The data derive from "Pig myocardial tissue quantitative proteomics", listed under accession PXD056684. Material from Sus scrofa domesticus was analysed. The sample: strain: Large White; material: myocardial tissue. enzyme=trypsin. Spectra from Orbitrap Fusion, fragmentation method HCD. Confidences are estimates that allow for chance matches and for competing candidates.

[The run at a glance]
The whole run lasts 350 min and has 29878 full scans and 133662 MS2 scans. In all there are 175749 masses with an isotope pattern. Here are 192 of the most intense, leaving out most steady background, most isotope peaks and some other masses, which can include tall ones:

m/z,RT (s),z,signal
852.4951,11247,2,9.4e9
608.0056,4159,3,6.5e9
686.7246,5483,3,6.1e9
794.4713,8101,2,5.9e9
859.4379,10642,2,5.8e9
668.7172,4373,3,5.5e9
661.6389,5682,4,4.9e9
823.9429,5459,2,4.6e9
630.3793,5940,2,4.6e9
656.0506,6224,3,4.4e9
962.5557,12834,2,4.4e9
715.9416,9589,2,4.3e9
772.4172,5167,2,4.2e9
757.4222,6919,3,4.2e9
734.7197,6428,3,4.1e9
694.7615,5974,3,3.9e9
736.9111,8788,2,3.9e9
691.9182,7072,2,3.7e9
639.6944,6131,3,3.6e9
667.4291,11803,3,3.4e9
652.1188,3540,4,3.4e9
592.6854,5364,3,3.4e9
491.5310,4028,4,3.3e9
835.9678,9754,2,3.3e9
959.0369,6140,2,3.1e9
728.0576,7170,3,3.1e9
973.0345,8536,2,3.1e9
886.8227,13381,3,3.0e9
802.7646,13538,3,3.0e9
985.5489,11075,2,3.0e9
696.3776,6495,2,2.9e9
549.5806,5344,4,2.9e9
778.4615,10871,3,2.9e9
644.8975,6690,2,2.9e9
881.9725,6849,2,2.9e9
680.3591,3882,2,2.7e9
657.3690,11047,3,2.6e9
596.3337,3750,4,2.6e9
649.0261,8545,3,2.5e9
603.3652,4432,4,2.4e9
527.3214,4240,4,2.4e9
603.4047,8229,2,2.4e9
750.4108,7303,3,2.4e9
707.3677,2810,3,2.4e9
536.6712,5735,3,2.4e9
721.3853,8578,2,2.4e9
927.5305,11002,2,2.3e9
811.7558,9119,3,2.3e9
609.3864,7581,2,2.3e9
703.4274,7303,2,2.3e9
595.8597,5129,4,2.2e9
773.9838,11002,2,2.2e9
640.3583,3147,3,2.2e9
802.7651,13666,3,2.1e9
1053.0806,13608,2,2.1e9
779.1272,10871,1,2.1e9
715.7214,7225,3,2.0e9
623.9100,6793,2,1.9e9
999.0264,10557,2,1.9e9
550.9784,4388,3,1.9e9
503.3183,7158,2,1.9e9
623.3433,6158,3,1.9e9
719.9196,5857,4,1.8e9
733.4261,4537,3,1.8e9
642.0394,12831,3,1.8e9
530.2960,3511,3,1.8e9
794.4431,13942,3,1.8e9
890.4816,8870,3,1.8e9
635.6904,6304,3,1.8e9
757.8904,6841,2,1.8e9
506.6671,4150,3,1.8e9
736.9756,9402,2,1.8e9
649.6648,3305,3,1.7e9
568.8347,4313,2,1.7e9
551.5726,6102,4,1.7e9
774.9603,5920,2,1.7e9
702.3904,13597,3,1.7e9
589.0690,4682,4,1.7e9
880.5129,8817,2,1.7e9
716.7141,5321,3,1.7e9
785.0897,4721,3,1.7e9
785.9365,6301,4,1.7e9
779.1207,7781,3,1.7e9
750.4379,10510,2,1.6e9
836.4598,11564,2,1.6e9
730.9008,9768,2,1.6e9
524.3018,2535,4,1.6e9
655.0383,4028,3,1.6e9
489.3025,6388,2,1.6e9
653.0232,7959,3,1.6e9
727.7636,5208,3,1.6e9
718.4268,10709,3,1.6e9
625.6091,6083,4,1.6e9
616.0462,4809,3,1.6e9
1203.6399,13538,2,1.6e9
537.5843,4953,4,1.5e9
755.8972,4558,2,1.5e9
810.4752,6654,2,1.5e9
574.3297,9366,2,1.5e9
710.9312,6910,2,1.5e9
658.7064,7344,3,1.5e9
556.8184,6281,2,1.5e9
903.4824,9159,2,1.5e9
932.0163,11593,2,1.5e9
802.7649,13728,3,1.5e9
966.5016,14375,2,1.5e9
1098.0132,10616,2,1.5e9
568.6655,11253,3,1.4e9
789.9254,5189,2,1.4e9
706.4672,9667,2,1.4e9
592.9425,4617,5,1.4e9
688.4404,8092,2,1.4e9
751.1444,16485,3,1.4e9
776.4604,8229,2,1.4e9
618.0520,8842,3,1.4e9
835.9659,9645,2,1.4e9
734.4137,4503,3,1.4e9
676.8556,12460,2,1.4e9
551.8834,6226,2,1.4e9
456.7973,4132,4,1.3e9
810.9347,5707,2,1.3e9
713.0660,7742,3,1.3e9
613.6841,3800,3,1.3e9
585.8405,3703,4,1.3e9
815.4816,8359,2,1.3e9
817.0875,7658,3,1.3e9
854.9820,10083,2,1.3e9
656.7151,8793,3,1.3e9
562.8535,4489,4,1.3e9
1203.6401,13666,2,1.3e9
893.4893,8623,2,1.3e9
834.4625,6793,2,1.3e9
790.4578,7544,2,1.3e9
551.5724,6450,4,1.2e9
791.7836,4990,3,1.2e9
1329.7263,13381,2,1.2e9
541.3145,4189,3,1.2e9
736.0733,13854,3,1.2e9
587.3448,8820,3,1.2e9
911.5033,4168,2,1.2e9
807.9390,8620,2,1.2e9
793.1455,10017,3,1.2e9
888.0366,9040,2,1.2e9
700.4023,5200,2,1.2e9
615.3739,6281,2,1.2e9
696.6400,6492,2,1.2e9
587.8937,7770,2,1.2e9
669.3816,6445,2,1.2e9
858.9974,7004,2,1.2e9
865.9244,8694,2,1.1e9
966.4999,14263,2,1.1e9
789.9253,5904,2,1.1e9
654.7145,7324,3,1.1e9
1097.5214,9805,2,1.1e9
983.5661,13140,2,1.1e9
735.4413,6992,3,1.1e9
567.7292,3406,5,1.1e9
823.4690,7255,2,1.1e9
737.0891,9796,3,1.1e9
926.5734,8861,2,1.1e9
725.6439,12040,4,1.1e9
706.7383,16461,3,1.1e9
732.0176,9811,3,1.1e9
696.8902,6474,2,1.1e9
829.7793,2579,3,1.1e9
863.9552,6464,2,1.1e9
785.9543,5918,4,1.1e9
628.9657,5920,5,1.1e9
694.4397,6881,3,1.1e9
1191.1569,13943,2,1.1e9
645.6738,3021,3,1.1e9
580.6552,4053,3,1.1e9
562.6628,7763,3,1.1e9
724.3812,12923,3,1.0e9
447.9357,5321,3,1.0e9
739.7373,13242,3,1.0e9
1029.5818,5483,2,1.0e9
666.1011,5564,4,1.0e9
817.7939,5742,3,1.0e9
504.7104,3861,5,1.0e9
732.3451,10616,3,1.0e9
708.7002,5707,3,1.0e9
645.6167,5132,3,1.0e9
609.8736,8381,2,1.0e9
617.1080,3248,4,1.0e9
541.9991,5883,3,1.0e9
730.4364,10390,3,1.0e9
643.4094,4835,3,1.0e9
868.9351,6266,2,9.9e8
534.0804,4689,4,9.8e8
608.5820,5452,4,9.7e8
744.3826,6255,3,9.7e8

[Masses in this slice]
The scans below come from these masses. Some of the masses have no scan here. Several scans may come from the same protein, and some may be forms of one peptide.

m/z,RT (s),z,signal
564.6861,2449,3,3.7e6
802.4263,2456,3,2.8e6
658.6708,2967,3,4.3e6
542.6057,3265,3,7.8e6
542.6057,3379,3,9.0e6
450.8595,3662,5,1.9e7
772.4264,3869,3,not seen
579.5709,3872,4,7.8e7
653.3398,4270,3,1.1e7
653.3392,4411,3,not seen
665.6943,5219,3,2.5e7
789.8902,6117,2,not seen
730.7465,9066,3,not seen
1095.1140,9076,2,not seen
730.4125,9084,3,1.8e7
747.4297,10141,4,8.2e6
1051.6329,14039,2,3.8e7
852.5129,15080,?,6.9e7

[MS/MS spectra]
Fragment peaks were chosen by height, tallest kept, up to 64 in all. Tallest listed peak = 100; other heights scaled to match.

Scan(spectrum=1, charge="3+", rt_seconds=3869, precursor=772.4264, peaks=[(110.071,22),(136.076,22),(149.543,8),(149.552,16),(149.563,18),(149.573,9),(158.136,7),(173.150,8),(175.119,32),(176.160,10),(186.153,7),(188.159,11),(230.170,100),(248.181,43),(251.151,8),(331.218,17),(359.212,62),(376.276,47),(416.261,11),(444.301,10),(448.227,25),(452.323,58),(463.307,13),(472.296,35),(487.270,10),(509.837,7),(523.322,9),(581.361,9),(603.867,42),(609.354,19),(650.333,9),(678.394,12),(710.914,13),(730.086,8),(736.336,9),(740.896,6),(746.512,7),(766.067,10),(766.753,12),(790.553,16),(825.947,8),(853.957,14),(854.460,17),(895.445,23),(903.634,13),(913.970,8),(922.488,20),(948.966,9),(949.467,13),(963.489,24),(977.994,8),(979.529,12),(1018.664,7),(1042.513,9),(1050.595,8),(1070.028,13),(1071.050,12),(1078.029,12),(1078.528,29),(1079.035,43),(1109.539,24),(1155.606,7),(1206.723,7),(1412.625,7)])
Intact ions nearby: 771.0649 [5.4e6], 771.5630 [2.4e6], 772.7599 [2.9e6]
Identified fragments:
- H immonium, 110.07
- tag ion, 230.17
- int IH, 251.15
- a1, 331.22
- b1, 359.21
- y1, 376.28
- a2, 444.30
- b6^2+, 448.23
- y4^2+, 452.32
- b2, 472.30
- y5^2+, 509.84
- a3, 581.36
- y7^2+, 603.87
- b3, 609.35
- y9^2+, 710.91
- prec-17^3+, 766.75
- y3, 790.55
- y12^2+, 853.96
- y12^2+ isotope, 854.46
- b6, 895.45
- y4, 903.63
- y13-17^2+, 913.97
- y13^2+, 922.49
- y5, 1018.66
- b8, 1109.54
- y7, 1206.72
- b11, 1412.63
First choice: (+229.16)-EIHGNDVDGMDLGK(+229.16)K(+229.16)
Chance of being right: 0.99
Next best: none close
Source protein: Myozenin 2 (A0A4X1V397)

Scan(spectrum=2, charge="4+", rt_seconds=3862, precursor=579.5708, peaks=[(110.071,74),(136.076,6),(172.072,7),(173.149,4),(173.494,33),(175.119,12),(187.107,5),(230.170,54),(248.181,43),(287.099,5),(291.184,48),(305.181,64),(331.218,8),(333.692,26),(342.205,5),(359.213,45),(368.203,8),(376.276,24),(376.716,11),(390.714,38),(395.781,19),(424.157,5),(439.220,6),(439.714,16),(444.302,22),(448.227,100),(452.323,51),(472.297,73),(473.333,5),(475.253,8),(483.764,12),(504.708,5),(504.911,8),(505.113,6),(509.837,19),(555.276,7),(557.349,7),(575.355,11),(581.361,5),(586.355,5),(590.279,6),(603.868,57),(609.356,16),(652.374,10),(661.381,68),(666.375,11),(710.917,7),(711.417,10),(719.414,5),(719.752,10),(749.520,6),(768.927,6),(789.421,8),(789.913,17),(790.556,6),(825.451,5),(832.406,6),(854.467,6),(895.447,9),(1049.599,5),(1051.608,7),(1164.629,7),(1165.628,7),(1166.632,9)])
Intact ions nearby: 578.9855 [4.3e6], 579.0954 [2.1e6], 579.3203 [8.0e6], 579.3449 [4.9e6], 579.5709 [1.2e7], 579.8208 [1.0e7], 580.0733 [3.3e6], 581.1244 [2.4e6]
Same neutral mass as scan 1, in a different charge state and at about the same time. Shared peaks include that scan's b6, b6^2+, y1, y3, y4^2+, y5^2+, y7^2+ and y9^2+.
Identified fragments:
- H immonium, 110.07
- int GN, 172.07
- tag ion, 230.17
- int GND, 287.10
- b3^2+, 305.18
- a1, 331.22
- b4^2+, 333.69
- b1, 359.21
- y1, 376.28
- b5^2+, 390.71
- y3^2+, 395.78
- int HGND, 424.16
- b6-18^2+, 439.22
- b6-17^2+, 439.71
- a2, 444.30
- b6^2+, 448.23
- y4^2+, 452.32
- b2, 472.30
- y5^2+, 509.84
- b8^2+, 555.28
- y6^2+, 575.36
- a3, 581.36
- y7^2+, 603.87
- b3, 609.36
- y8-18^2+, 652.37
- y8^2+, 661.38
- b4, 666.38
- y9^2+, 710.92
- y9^2+ isotope, 711.42
- y3, 790.56
- y11^2+, 825.45
- b6, 895.45
First choice: (+229.16)-EIHGNDVDGMDLGK(+229.16)K(+229.16)
Chance of being right: 0.99
Next best: none close
Source protein: Myozenin 2 (A0A4X1V397)

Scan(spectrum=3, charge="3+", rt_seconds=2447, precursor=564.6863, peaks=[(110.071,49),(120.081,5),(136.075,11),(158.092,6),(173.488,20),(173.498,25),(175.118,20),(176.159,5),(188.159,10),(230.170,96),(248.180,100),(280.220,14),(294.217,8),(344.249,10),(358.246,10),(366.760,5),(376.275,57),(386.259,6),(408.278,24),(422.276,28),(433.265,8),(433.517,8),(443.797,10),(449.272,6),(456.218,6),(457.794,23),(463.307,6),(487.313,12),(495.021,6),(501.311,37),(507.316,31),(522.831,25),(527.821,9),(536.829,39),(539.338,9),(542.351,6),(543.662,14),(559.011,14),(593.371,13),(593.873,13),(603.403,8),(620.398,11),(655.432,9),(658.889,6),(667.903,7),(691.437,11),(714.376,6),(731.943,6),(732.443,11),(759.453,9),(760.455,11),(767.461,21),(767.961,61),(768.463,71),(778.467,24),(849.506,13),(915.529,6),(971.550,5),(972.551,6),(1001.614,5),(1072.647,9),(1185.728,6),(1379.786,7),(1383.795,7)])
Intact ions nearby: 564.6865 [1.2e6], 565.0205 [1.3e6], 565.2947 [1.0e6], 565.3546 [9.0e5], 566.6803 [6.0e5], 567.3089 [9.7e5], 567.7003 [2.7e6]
Identified fragments:
- tag ion, 230.17
- b1^2+, 294.22
- b2^2+, 358.25
- y1, 376.28
- b3^2+, 422.28
- b4^2+, 457.79
- b5^2+, 501.31
- y2, 507.32
- b6-18^2+, 527.82
- b6^2+, 536.83
- prec-17^3+, 559.01
- b7^2+, 593.37
- b7^2+ isotope, 593.87
- y3, 620.40
- b8^2+, 658.89
- y4, 691.44
- y5-18, 760.46
- y5, 778.47
- y6, 849.51
- b5, 1001.61
- b6, 1072.65
- b7, 1185.73
First choice: (+229.16)-K(+229.16)QQASAIMK(+229.16)
Chance of being right: 0.99
Next best: none close
Source protein: Myozenin 2 (A0A4X1V397)

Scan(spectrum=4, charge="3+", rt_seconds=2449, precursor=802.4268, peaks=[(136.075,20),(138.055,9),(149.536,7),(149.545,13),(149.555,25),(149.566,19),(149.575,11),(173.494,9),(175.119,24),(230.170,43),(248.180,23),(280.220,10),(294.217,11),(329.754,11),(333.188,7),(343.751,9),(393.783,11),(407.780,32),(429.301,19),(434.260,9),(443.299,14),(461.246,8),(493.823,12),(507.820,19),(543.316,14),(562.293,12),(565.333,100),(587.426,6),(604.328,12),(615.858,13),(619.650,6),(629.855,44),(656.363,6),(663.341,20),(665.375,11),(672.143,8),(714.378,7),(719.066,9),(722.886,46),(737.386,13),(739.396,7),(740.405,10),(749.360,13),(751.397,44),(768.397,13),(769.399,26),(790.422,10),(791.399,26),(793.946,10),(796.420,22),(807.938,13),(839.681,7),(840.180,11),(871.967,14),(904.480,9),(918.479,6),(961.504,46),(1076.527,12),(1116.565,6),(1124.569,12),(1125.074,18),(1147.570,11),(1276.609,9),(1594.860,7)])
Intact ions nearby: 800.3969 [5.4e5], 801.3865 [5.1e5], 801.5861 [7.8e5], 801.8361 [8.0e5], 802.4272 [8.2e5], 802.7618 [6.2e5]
Identified fragments:
- y1, 175.12
- tag ion, 230.17
- b1^2+, 294.22
- y3, 333.19
- b2^2+, 343.75
- b3^2+, 407.78
- b4^2+, 443.30
- y4, 461.25
- b5^2+, 507.82
- y5, 562.29
- b6^2+, 565.33
- b1, 587.43
- b7^2+, 629.86
- b8-18^2+, 656.36
- y6, 663.34
- b8^2+, 665.38
- b9-17^2+, 714.38
- b9^2+, 722.89
- b10^2+, 751.40
- y7, 791.40
- prec-18^3+, 796.42
- b11^2+, 807.94
- b12^2+, 871.97
- y8, 904.48
- y9, 961.50
- y10, 1076.53
- y11, 1147.57
- y12, 1276.61
First choice: (+229.16)-K(+229.16)VQAEDEADGLQTTQASR
Chance of being right: 0.99
Next best: none close
Source protein: CAP-Gly domain containing linker protein 1 (CLIP1, F1REW5)

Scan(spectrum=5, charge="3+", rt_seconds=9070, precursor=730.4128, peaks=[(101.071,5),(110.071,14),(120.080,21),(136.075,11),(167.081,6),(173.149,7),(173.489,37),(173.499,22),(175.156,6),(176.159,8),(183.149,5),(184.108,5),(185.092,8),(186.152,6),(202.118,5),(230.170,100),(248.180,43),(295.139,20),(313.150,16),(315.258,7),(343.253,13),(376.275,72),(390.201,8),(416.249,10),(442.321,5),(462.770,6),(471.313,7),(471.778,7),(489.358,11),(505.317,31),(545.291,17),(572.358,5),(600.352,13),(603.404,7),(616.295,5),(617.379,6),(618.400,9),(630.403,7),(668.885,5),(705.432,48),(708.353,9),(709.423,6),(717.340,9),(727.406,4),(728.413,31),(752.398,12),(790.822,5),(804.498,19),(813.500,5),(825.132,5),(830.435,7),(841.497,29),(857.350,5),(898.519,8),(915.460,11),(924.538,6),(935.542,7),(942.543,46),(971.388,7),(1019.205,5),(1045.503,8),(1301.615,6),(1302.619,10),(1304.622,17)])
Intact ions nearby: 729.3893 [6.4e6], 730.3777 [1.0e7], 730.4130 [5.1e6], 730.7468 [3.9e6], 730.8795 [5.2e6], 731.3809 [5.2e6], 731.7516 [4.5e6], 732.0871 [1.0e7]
Identified fragments:
- Q immonium, 101.07
- tag ion, 230.17
- int PSQ-18, 295.14
- int PSQ, 313.15
- a1, 315.26
- b1, 343.25
- y1, 376.28
- b2, 471.31
- y2, 505.32
- a3, 572.36
- b3, 600.35
- y3, 618.40
- y4, 705.43
- b4, 728.41
- y5, 804.50
- a5, 813.50
- b5, 841.50
- b6-18, 924.54
- y6, 935.54
- b6, 942.54
First choice: (+229.16)-IQEQLTPSQMVSLEK(+229.16)
Chance of being right: 0.99
Next best: none close
Source protein: Transcription factor A, mitochondrial (TFAM, Q5D144)

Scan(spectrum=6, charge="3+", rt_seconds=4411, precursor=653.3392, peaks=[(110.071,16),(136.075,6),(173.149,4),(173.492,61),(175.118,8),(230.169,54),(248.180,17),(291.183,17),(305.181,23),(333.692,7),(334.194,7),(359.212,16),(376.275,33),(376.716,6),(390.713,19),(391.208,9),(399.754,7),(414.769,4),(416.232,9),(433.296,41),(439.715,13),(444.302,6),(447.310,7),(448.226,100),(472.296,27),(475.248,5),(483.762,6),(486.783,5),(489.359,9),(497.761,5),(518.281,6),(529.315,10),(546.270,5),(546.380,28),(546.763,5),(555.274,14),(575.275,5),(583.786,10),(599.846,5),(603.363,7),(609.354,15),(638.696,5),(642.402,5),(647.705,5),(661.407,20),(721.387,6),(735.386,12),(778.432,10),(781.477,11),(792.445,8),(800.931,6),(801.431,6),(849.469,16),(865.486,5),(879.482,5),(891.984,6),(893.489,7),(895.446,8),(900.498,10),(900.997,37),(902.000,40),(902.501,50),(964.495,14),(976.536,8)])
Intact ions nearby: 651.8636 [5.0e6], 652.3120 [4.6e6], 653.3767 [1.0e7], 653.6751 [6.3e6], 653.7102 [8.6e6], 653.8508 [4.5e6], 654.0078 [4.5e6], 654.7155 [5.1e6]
Against scan 2, this peptide measures about 357.26 Da lighter. Shared peaks include that scan's b3, b3^2+, b4^2+, b5^2+, b6, b6^2+, b8^2+ and y1. Moved by the same mass: scan 2's y3 to 433.30 (y2 here).
Identified fragments:
- H immonium, 110.07
- tag ion, 230.17
- b3^2+, 305.18
- b4^2+, 333.69
- b1, 359.21
- y1, 376.28
- b5^2+, 390.71
- y6-18^2+, 416.23
- y2, 433.30
- b6-17^2+, 439.72
- a2, 444.30
- b6^2+, 448.23
- b2, 472.30
- b7^2+, 497.76
- b8-18^2+, 546.27
- y3, 546.38
- b8-17^2+, 546.76
- b8^2+, 555.27
- b9-17^2+, 575.28
- b9^2+, 583.79
- b3, 609.35
- y4, 661.41
- y5, 792.45
- y6, 849.47
- b6, 895.45
- y7, 964.50
First choice: (+229.16)-EIHGNDVDGMDLGK(+229.16)
Chance of being right: 0.99
Next best: none close
Source protein: Myozenin 2 (A0A4X1V397)
Likely interfering peptide: (+229.16)-GELLRPSPTC(+57.02)EIK(+229.16), 3+, precursor 653.37. Ions: y2 489.36, b3 529.32, b4 642.40, y4 778.43, y5 879.48, y6 976.54

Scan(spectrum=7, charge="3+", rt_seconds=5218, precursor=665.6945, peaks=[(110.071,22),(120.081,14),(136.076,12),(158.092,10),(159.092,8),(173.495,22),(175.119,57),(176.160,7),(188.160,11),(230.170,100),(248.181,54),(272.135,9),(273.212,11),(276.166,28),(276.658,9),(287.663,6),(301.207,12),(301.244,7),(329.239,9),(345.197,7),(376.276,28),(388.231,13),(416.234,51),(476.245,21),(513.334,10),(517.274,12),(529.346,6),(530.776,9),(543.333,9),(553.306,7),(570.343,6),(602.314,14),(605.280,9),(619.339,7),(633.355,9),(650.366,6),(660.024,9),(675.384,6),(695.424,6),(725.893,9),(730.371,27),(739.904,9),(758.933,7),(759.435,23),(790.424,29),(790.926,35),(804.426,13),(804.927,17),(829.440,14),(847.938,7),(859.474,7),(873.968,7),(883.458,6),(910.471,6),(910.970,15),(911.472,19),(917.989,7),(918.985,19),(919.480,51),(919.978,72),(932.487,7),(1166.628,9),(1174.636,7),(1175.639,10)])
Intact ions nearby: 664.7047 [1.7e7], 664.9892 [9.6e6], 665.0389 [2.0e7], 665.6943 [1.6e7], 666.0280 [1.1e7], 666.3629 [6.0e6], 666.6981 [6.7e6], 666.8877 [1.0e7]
Identified fragments:
- Y immonium, 136.08
- y1-17, 158.09
- W immonium, 159.09
- y1, 175.12
- tag ion, 230.17
- y2-17, 272.14
- a1, 273.21
- b1, 301.21
- y3, 388.23
- b2, 416.23
- y4, 517.27
- b3, 602.31
- y8^2+, 633.36
- prec-17^3+, 660.02
- b7^2+, 675.38
- b4, 730.37
- b8^2+, 739.90
- y10^2+, 790.42
- y10^2+ isotope, 790.93
- b9^2+, 804.43
- b9^2+ isotope, 804.93
- b5, 829.44
- y11^2+, 847.94
- y7, 1166.63
First choice: (+229.16)-ADWQVYK(+229.16)EEVNR
Chance of being right: 0.99
Next best: none close
Source protein: Transcription factor A, mitochondrial (TFAM, Q5D144)

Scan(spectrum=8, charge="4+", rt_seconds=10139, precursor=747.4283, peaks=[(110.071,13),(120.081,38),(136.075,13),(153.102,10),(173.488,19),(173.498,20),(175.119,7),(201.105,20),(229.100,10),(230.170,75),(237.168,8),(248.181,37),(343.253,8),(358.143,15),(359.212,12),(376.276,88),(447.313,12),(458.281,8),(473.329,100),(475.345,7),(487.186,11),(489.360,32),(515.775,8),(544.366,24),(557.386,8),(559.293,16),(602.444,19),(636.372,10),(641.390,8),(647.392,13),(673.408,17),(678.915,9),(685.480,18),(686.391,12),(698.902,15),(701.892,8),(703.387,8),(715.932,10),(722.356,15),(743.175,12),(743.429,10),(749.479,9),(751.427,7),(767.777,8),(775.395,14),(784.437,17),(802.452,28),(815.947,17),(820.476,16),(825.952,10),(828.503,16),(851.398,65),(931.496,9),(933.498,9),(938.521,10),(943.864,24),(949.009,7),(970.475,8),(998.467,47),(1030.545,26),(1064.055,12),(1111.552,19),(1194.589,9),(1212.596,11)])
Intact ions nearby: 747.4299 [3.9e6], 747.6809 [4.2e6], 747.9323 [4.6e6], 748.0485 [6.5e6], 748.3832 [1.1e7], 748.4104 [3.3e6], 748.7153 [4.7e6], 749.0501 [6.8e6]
Identified fragments:
- F immonium, 120.08
- tag ion, 230.17
- b1, 359.21
- y1, 376.28
- b2, 458.28
- b7^2+, 636.37
- y10^2+, 678.92
- b4, 686.39
- b8^2+, 701.89
- prec-17^4+, 743.18
- y11^2+, 743.43
- b9^2+, 751.43
- y16^3+, 767.78
- b10^2+, 815.95
- y5, 820.48
First choice: (+229.16)-EVLDK(+229.16)NNMVELLGPRPFAEK(+229.16)
Chance of being right: 0.90
Next best: none close
Source protein: AAA+ ATPase domain-containing protein (A0A8D1IIK5)
Likely interfering peptide: (+229.16)-AEEYEFLTPMEEAPK(+229.16), 3+, precursor 748.05. Ions: y2 473.33, y3 544.37, b3 559.29, y4 673.41, b4 722.36, y5 802.45, b5 851.40, b6 998.47, y7 1030.55, b7 1111.55, b8 1212.60

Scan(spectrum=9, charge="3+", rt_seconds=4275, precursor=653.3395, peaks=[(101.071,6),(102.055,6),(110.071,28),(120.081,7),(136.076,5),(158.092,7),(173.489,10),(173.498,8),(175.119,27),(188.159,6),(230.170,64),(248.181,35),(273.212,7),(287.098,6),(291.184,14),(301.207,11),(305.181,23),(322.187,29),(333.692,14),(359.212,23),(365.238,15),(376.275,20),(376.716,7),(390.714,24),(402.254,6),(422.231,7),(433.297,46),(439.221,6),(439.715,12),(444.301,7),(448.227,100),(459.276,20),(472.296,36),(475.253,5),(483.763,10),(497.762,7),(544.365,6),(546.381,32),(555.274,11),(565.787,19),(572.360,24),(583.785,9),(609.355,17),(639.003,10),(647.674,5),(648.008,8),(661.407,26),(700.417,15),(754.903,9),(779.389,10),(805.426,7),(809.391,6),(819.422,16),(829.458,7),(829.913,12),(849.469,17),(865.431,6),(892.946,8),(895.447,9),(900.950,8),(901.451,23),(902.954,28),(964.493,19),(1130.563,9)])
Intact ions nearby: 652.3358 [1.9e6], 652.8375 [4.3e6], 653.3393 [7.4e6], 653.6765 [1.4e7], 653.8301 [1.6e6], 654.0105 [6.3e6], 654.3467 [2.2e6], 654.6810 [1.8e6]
The same precursor as scan 6, but 2 min earlier. Shared peaks include scan 6's b8^2+, b9^2+, y1, y2, y3, y4, y6 and y7.
Identified fragments:
- E immonium, 102.06
- H immonium, 110.07
- tag ion, 230.17
- int GND, 287.10
- b3^2+, 305.18
- b4^2+, 333.69
- b1, 359.21
- y1, 376.28
- b5^2+, 390.71
- y2, 433.30
- b6-18^2+, 439.22
- b6-17^2+, 439.72
- a2, 444.30
- b6^2+, 448.23
- b2, 472.30
- b7^2+, 497.76
- y3, 546.38
- b8^2+, 555.27
- b9^2+, 583.79
- b3, 609.36
- y4, 661.41
- y6, 849.47
- b6, 895.45
- y7, 964.49
First choice: (+229.16)-EIHGNDVDGMDLGK(+229.16)
Chance of being right: 0.99
Next best: none close
Source protein: Myozenin 2 (A0A4X1V397)

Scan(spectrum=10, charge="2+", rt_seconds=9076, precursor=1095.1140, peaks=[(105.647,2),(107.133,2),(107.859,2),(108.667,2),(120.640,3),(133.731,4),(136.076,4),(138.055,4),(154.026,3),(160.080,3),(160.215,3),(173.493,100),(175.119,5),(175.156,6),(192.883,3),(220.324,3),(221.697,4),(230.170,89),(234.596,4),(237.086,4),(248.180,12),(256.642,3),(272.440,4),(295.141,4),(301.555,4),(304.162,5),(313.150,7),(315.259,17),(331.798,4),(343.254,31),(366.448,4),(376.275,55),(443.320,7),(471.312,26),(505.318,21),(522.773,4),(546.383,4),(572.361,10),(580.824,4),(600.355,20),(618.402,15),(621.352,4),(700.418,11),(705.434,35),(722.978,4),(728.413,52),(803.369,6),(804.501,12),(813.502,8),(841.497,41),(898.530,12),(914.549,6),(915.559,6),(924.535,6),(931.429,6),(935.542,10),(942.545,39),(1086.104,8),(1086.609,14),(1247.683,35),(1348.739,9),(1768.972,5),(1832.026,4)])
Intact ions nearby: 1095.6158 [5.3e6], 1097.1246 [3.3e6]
The same neutral mass as scan 5, in a different charge state and at about the same time. Recurring here: that scan's b5, b6, y1, y2, y3, y4, y5 and y6.
Identified fragments:
- tag ion, 230.17
- int PSQ-18, 295.14
- int PSQ, 313.15
- a1, 315.26
- b1, 343.25
- y1, 376.28
- a2, 443.32
- b2, 471.31
- y2, 505.32
- a3, 572.36
- b3, 600.36
- y3, 618.40
- a4, 700.42
- y4, 705.43
- b4, 728.41
- y5, 804.50
- a5, 813.50
- b5, 841.50
- a6, 914.55
- a6 isotope, 915.56
- b6-18, 924.54
- y6, 935.54
- b6, 942.55
- prec-18^2+, 1086.10
- prec-17^2+, 1086.61
- y9, 1247.68
- y10, 1348.74
First choice: (+229.16)-IQEQLTPSQMVSLEK(+229.16)
Chance of being right: 0.99
Next best: none close
Source protein: Transcription factor A, mitochondrial (TFAM, Q5D144)

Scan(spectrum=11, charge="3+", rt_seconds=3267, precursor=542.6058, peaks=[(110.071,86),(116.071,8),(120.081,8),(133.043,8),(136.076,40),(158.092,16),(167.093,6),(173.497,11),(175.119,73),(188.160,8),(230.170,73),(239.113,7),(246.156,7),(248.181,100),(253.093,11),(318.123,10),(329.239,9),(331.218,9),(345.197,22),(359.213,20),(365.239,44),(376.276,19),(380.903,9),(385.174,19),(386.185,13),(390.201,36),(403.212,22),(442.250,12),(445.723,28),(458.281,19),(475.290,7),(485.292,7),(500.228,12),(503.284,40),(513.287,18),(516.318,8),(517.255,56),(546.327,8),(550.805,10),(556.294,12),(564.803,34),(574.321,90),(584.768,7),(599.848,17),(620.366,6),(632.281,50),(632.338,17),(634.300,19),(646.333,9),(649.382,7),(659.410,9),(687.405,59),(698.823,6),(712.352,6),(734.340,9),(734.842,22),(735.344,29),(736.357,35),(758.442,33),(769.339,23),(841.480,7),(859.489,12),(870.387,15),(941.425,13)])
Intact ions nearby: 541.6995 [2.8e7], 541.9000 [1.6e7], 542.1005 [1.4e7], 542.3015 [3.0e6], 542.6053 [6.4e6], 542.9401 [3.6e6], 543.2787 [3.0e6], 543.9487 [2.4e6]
Identified fragments: no assignments
First choice: no confident match

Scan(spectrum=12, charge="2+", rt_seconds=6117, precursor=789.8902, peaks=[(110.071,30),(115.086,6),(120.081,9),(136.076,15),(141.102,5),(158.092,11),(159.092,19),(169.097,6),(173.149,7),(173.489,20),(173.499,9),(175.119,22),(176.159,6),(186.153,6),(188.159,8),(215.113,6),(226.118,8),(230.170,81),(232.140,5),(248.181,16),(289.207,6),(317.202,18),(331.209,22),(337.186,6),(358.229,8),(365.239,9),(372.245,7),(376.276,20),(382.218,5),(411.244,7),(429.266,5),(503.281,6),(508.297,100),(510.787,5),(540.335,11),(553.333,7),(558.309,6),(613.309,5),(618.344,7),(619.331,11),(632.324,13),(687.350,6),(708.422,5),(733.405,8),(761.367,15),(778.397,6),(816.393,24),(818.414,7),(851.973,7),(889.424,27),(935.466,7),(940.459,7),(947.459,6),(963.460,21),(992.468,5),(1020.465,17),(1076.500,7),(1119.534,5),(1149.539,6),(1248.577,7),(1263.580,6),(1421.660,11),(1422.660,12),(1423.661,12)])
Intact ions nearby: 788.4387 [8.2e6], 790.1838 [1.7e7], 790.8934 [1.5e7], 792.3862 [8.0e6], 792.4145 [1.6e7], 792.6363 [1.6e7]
Identified fragments:
- y1-17, 158.09
- W immonium, 159.09
- y1, 175.12
- y2-17, 215.11
- tag ion, 230.17
- y2, 232.14
- a1, 289.21
- b1, 317.20
- y3, 331.21
- b2, 503.28
- b3, 632.32
- b4, 761.37
- y7, 818.41
- b5, 889.42
- y8, 947.46
- a6, 992.47
- b6, 1020.47
- y9, 1076.50
- b7, 1119.53
- b8, 1248.58
First choice: (+229.16)-SWEEQMVEVGR
Chance of being right: 0.99
Next best: none close
Source protein: Transcription factor A, mitochondrial (TFAM, Q5D144)

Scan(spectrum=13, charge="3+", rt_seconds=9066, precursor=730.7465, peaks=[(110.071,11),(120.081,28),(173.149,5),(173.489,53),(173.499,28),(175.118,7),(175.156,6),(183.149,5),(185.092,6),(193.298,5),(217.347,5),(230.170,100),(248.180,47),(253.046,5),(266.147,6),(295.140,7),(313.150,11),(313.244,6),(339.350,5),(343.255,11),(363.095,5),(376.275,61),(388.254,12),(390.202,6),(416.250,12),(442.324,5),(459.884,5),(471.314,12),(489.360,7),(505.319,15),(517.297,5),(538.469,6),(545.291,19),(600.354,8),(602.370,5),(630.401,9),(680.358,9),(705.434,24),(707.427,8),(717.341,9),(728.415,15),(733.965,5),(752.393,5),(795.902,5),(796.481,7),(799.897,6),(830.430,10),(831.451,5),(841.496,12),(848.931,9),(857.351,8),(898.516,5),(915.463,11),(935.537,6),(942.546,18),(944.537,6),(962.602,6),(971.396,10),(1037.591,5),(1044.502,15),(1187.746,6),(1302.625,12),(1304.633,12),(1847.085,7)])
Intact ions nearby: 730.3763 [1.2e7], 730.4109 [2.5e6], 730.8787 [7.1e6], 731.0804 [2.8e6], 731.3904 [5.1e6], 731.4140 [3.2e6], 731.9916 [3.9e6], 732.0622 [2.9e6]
Identified fragments:
- tag ion, 230.17
- int PSQ-18, 295.14
- int PSQ, 313.15
- b1, 343.26
- y1, 376.28
- b2, 471.31
- y2, 505.32
- b3, 600.35
- y4, 705.43
- b4, 728.42
- b5, 841.50
- y6, 935.54
- b6, 942.55
First choice: (+229.16)-IQEQLTPSQMVSLEK(+229.16) selected as M+1
Chance of being right: 0.99
Next best: none close
Source protein: Transcription factor A, mitochondrial (TFAM, Q5D144)

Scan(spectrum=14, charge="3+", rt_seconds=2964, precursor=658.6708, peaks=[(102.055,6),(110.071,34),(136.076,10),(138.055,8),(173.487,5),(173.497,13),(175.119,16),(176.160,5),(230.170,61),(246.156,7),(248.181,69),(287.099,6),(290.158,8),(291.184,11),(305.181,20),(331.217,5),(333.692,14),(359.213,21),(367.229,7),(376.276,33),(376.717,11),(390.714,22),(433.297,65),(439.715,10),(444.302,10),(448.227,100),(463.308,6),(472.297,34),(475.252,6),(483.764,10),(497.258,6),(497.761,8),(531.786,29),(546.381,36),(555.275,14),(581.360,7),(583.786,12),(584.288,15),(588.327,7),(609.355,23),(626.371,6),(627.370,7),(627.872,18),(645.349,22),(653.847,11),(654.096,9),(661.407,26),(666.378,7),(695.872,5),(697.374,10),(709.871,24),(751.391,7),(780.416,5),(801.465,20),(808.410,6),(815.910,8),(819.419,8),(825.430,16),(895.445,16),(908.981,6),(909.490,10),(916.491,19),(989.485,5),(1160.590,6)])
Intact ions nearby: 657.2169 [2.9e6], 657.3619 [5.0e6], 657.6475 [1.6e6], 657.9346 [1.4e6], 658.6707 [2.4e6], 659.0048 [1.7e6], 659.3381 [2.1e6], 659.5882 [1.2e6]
Against scan 9, this peptide measures about 15.99 Da heavier. The peaks in common include that scan's b6^2+, b7^2+, b8^2+, b9^2+, y1, y2, y3 and y4.
Identified fragments:
- E immonium, 102.06
- H immonium, 110.07
- tag ion, 230.17
- int GND, 287.10
- b3^2+, 305.18
- a1, 331.22
- b4^2+, 333.69
- b1, 359.21
- y1, 376.28
- b5^2+, 390.71
- y2, 433.30
- b6-17^2+, 439.72
- a2, 444.30
- b6^2+, 448.23
- b2, 472.30
- b7^2+, 497.76
- y3, 546.38
- b8^2+, 555.28
- a3, 581.36
- b9^2+, 583.79
- b9^2+ isotope, 584.29
- b3, 609.36
- y4, 661.41
- b4, 666.38
- b5, 780.42
- y6-64, 801.47
- b6, 895.45
- y7-64, 916.49
First choice: (+229.16)-EIHGNDVDGM(+15.99)DLGK(+229.16)
Chance of being right: 0.99
Next best: none close
Source protein: Myozenin 2 (A0A4X1V397)

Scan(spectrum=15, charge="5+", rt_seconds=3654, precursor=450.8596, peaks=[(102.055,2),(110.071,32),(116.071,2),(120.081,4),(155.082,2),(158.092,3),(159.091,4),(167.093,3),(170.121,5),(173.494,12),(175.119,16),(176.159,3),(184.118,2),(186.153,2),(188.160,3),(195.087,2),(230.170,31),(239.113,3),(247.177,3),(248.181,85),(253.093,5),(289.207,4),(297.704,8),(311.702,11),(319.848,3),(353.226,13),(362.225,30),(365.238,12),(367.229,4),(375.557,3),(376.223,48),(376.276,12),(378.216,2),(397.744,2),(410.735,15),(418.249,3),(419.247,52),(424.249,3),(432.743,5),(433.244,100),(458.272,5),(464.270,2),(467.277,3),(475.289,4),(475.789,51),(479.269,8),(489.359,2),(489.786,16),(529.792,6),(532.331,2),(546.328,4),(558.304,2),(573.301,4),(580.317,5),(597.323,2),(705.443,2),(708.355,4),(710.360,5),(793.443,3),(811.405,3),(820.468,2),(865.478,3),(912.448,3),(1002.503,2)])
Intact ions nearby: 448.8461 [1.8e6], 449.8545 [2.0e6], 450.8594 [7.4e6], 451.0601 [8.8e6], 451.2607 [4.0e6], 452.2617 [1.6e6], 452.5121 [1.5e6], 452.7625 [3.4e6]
Identified fragments: no assignments
First choice: unidentified

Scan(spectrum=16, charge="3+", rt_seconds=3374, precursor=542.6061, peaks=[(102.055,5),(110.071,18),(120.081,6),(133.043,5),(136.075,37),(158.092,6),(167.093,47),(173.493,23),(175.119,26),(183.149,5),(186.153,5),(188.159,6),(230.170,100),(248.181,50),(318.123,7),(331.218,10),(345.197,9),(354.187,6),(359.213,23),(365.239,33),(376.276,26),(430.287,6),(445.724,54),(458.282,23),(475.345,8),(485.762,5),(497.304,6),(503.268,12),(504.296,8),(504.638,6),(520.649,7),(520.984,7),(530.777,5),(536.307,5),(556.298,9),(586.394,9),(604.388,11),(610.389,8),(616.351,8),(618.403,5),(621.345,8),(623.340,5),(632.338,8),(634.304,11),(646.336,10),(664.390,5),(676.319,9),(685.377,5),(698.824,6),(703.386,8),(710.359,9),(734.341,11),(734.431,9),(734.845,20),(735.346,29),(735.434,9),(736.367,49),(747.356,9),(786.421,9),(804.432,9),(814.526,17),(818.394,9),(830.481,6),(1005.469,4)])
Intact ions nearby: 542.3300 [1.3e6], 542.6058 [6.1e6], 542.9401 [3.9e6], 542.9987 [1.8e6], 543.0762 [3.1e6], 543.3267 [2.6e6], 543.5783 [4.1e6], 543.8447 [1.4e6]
Identified fragments:
- E immonium, 102.06
- Y immonium, 136.08
- y1-17, 158.09
- y1, 175.12
- tag ion, 230.17
- y2, 331.22
- a1, 430.29
- y7^2+, 445.72
- b1, 458.28
- b2, 621.35
- b3, 736.37
- y8, 1005.47
First choice: (+229.16)-K(+100.02)YDQESTNRR
Chance of being right: 0.90
Next best: none close
Source protein: CAP-Gly domain containing linker protein 1 (CLIP1, F1REW5)

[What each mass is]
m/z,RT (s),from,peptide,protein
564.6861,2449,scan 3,(+229.16)-K(+229.16)QQASAIMK(+229.16),Myozenin 2 (A0A4X1V397)
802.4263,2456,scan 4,(+229.16)-K(+229.16)VQAEDEADGLQTTQASR,CLIP1
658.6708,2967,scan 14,(+229.16)-EIHGNDVDGM(+15.99)DLGK(+229.16),Myozenin 2 (A0A4X1V397)
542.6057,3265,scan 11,no label,-
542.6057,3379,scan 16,(+229.16)-K(+100.02)YDQESTNRR,CLIP1
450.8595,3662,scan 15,no label,-
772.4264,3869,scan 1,(+229.16)-EIHGNDVDGMDLGK(+229.16)K(+229.16),Myozenin 2 (A0A4X1V397)
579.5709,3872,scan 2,(+229.16)-EIHGNDVDGMDLGK(+229.16)K(+229.16),Myozenin 2 (A0A4X1V397)
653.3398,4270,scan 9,(+229.16)-EIHGNDVDGMDLGK(+229.16),Myozenin 2 (A0A4X1V397)
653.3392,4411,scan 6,(+229.16)-EIHGNDVDGMDLGK(+229.16),Myozenin 2 (A0A4X1V397)
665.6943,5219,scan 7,(+229.16)-ADWQVYK(+229.16)EEVNR,TFAM
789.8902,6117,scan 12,(+229.16)-SWEEQMVEVGR,TFAM
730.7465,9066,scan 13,(+229.16)-IQEQLTPSQMVSLEK(+229.16) selected as M+1,TFAM
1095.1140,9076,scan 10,(+229.16)-IQEQLTPSQMVSLEK(+229.16),TFAM
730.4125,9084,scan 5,(+229.16)-IQEQLTPSQMVSLEK(+229.16),TFAM
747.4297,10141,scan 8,(+229.16)-EVLDK(+229.16)NNMVELLGPRPFAEK(+229.16),AAA+ ATPase domain-containing protein (A0A8D1IIK5)
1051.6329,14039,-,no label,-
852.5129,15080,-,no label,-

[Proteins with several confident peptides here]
- Scans 1, 2, 3, 6, 9 and 14: 3 peptides of Myozenin 2 (A0A4X1V397). These scans cover residues 12-35 of its 275 residues.
- Scans 4 and 16: 2 peptides of CAP-Gly domain containing linker protein 1 (CLIP1, F1REW5). These scans cover residues 126-143 and 1515-1524 of its 2193 residues.
- Scans 5, 7, 10, 12 and 13: 3 peptides of Transcription factor A, mitochondrial (TFAM, Q5D144). These scans cover residues 105-131 and 217-227 of its 246 residues.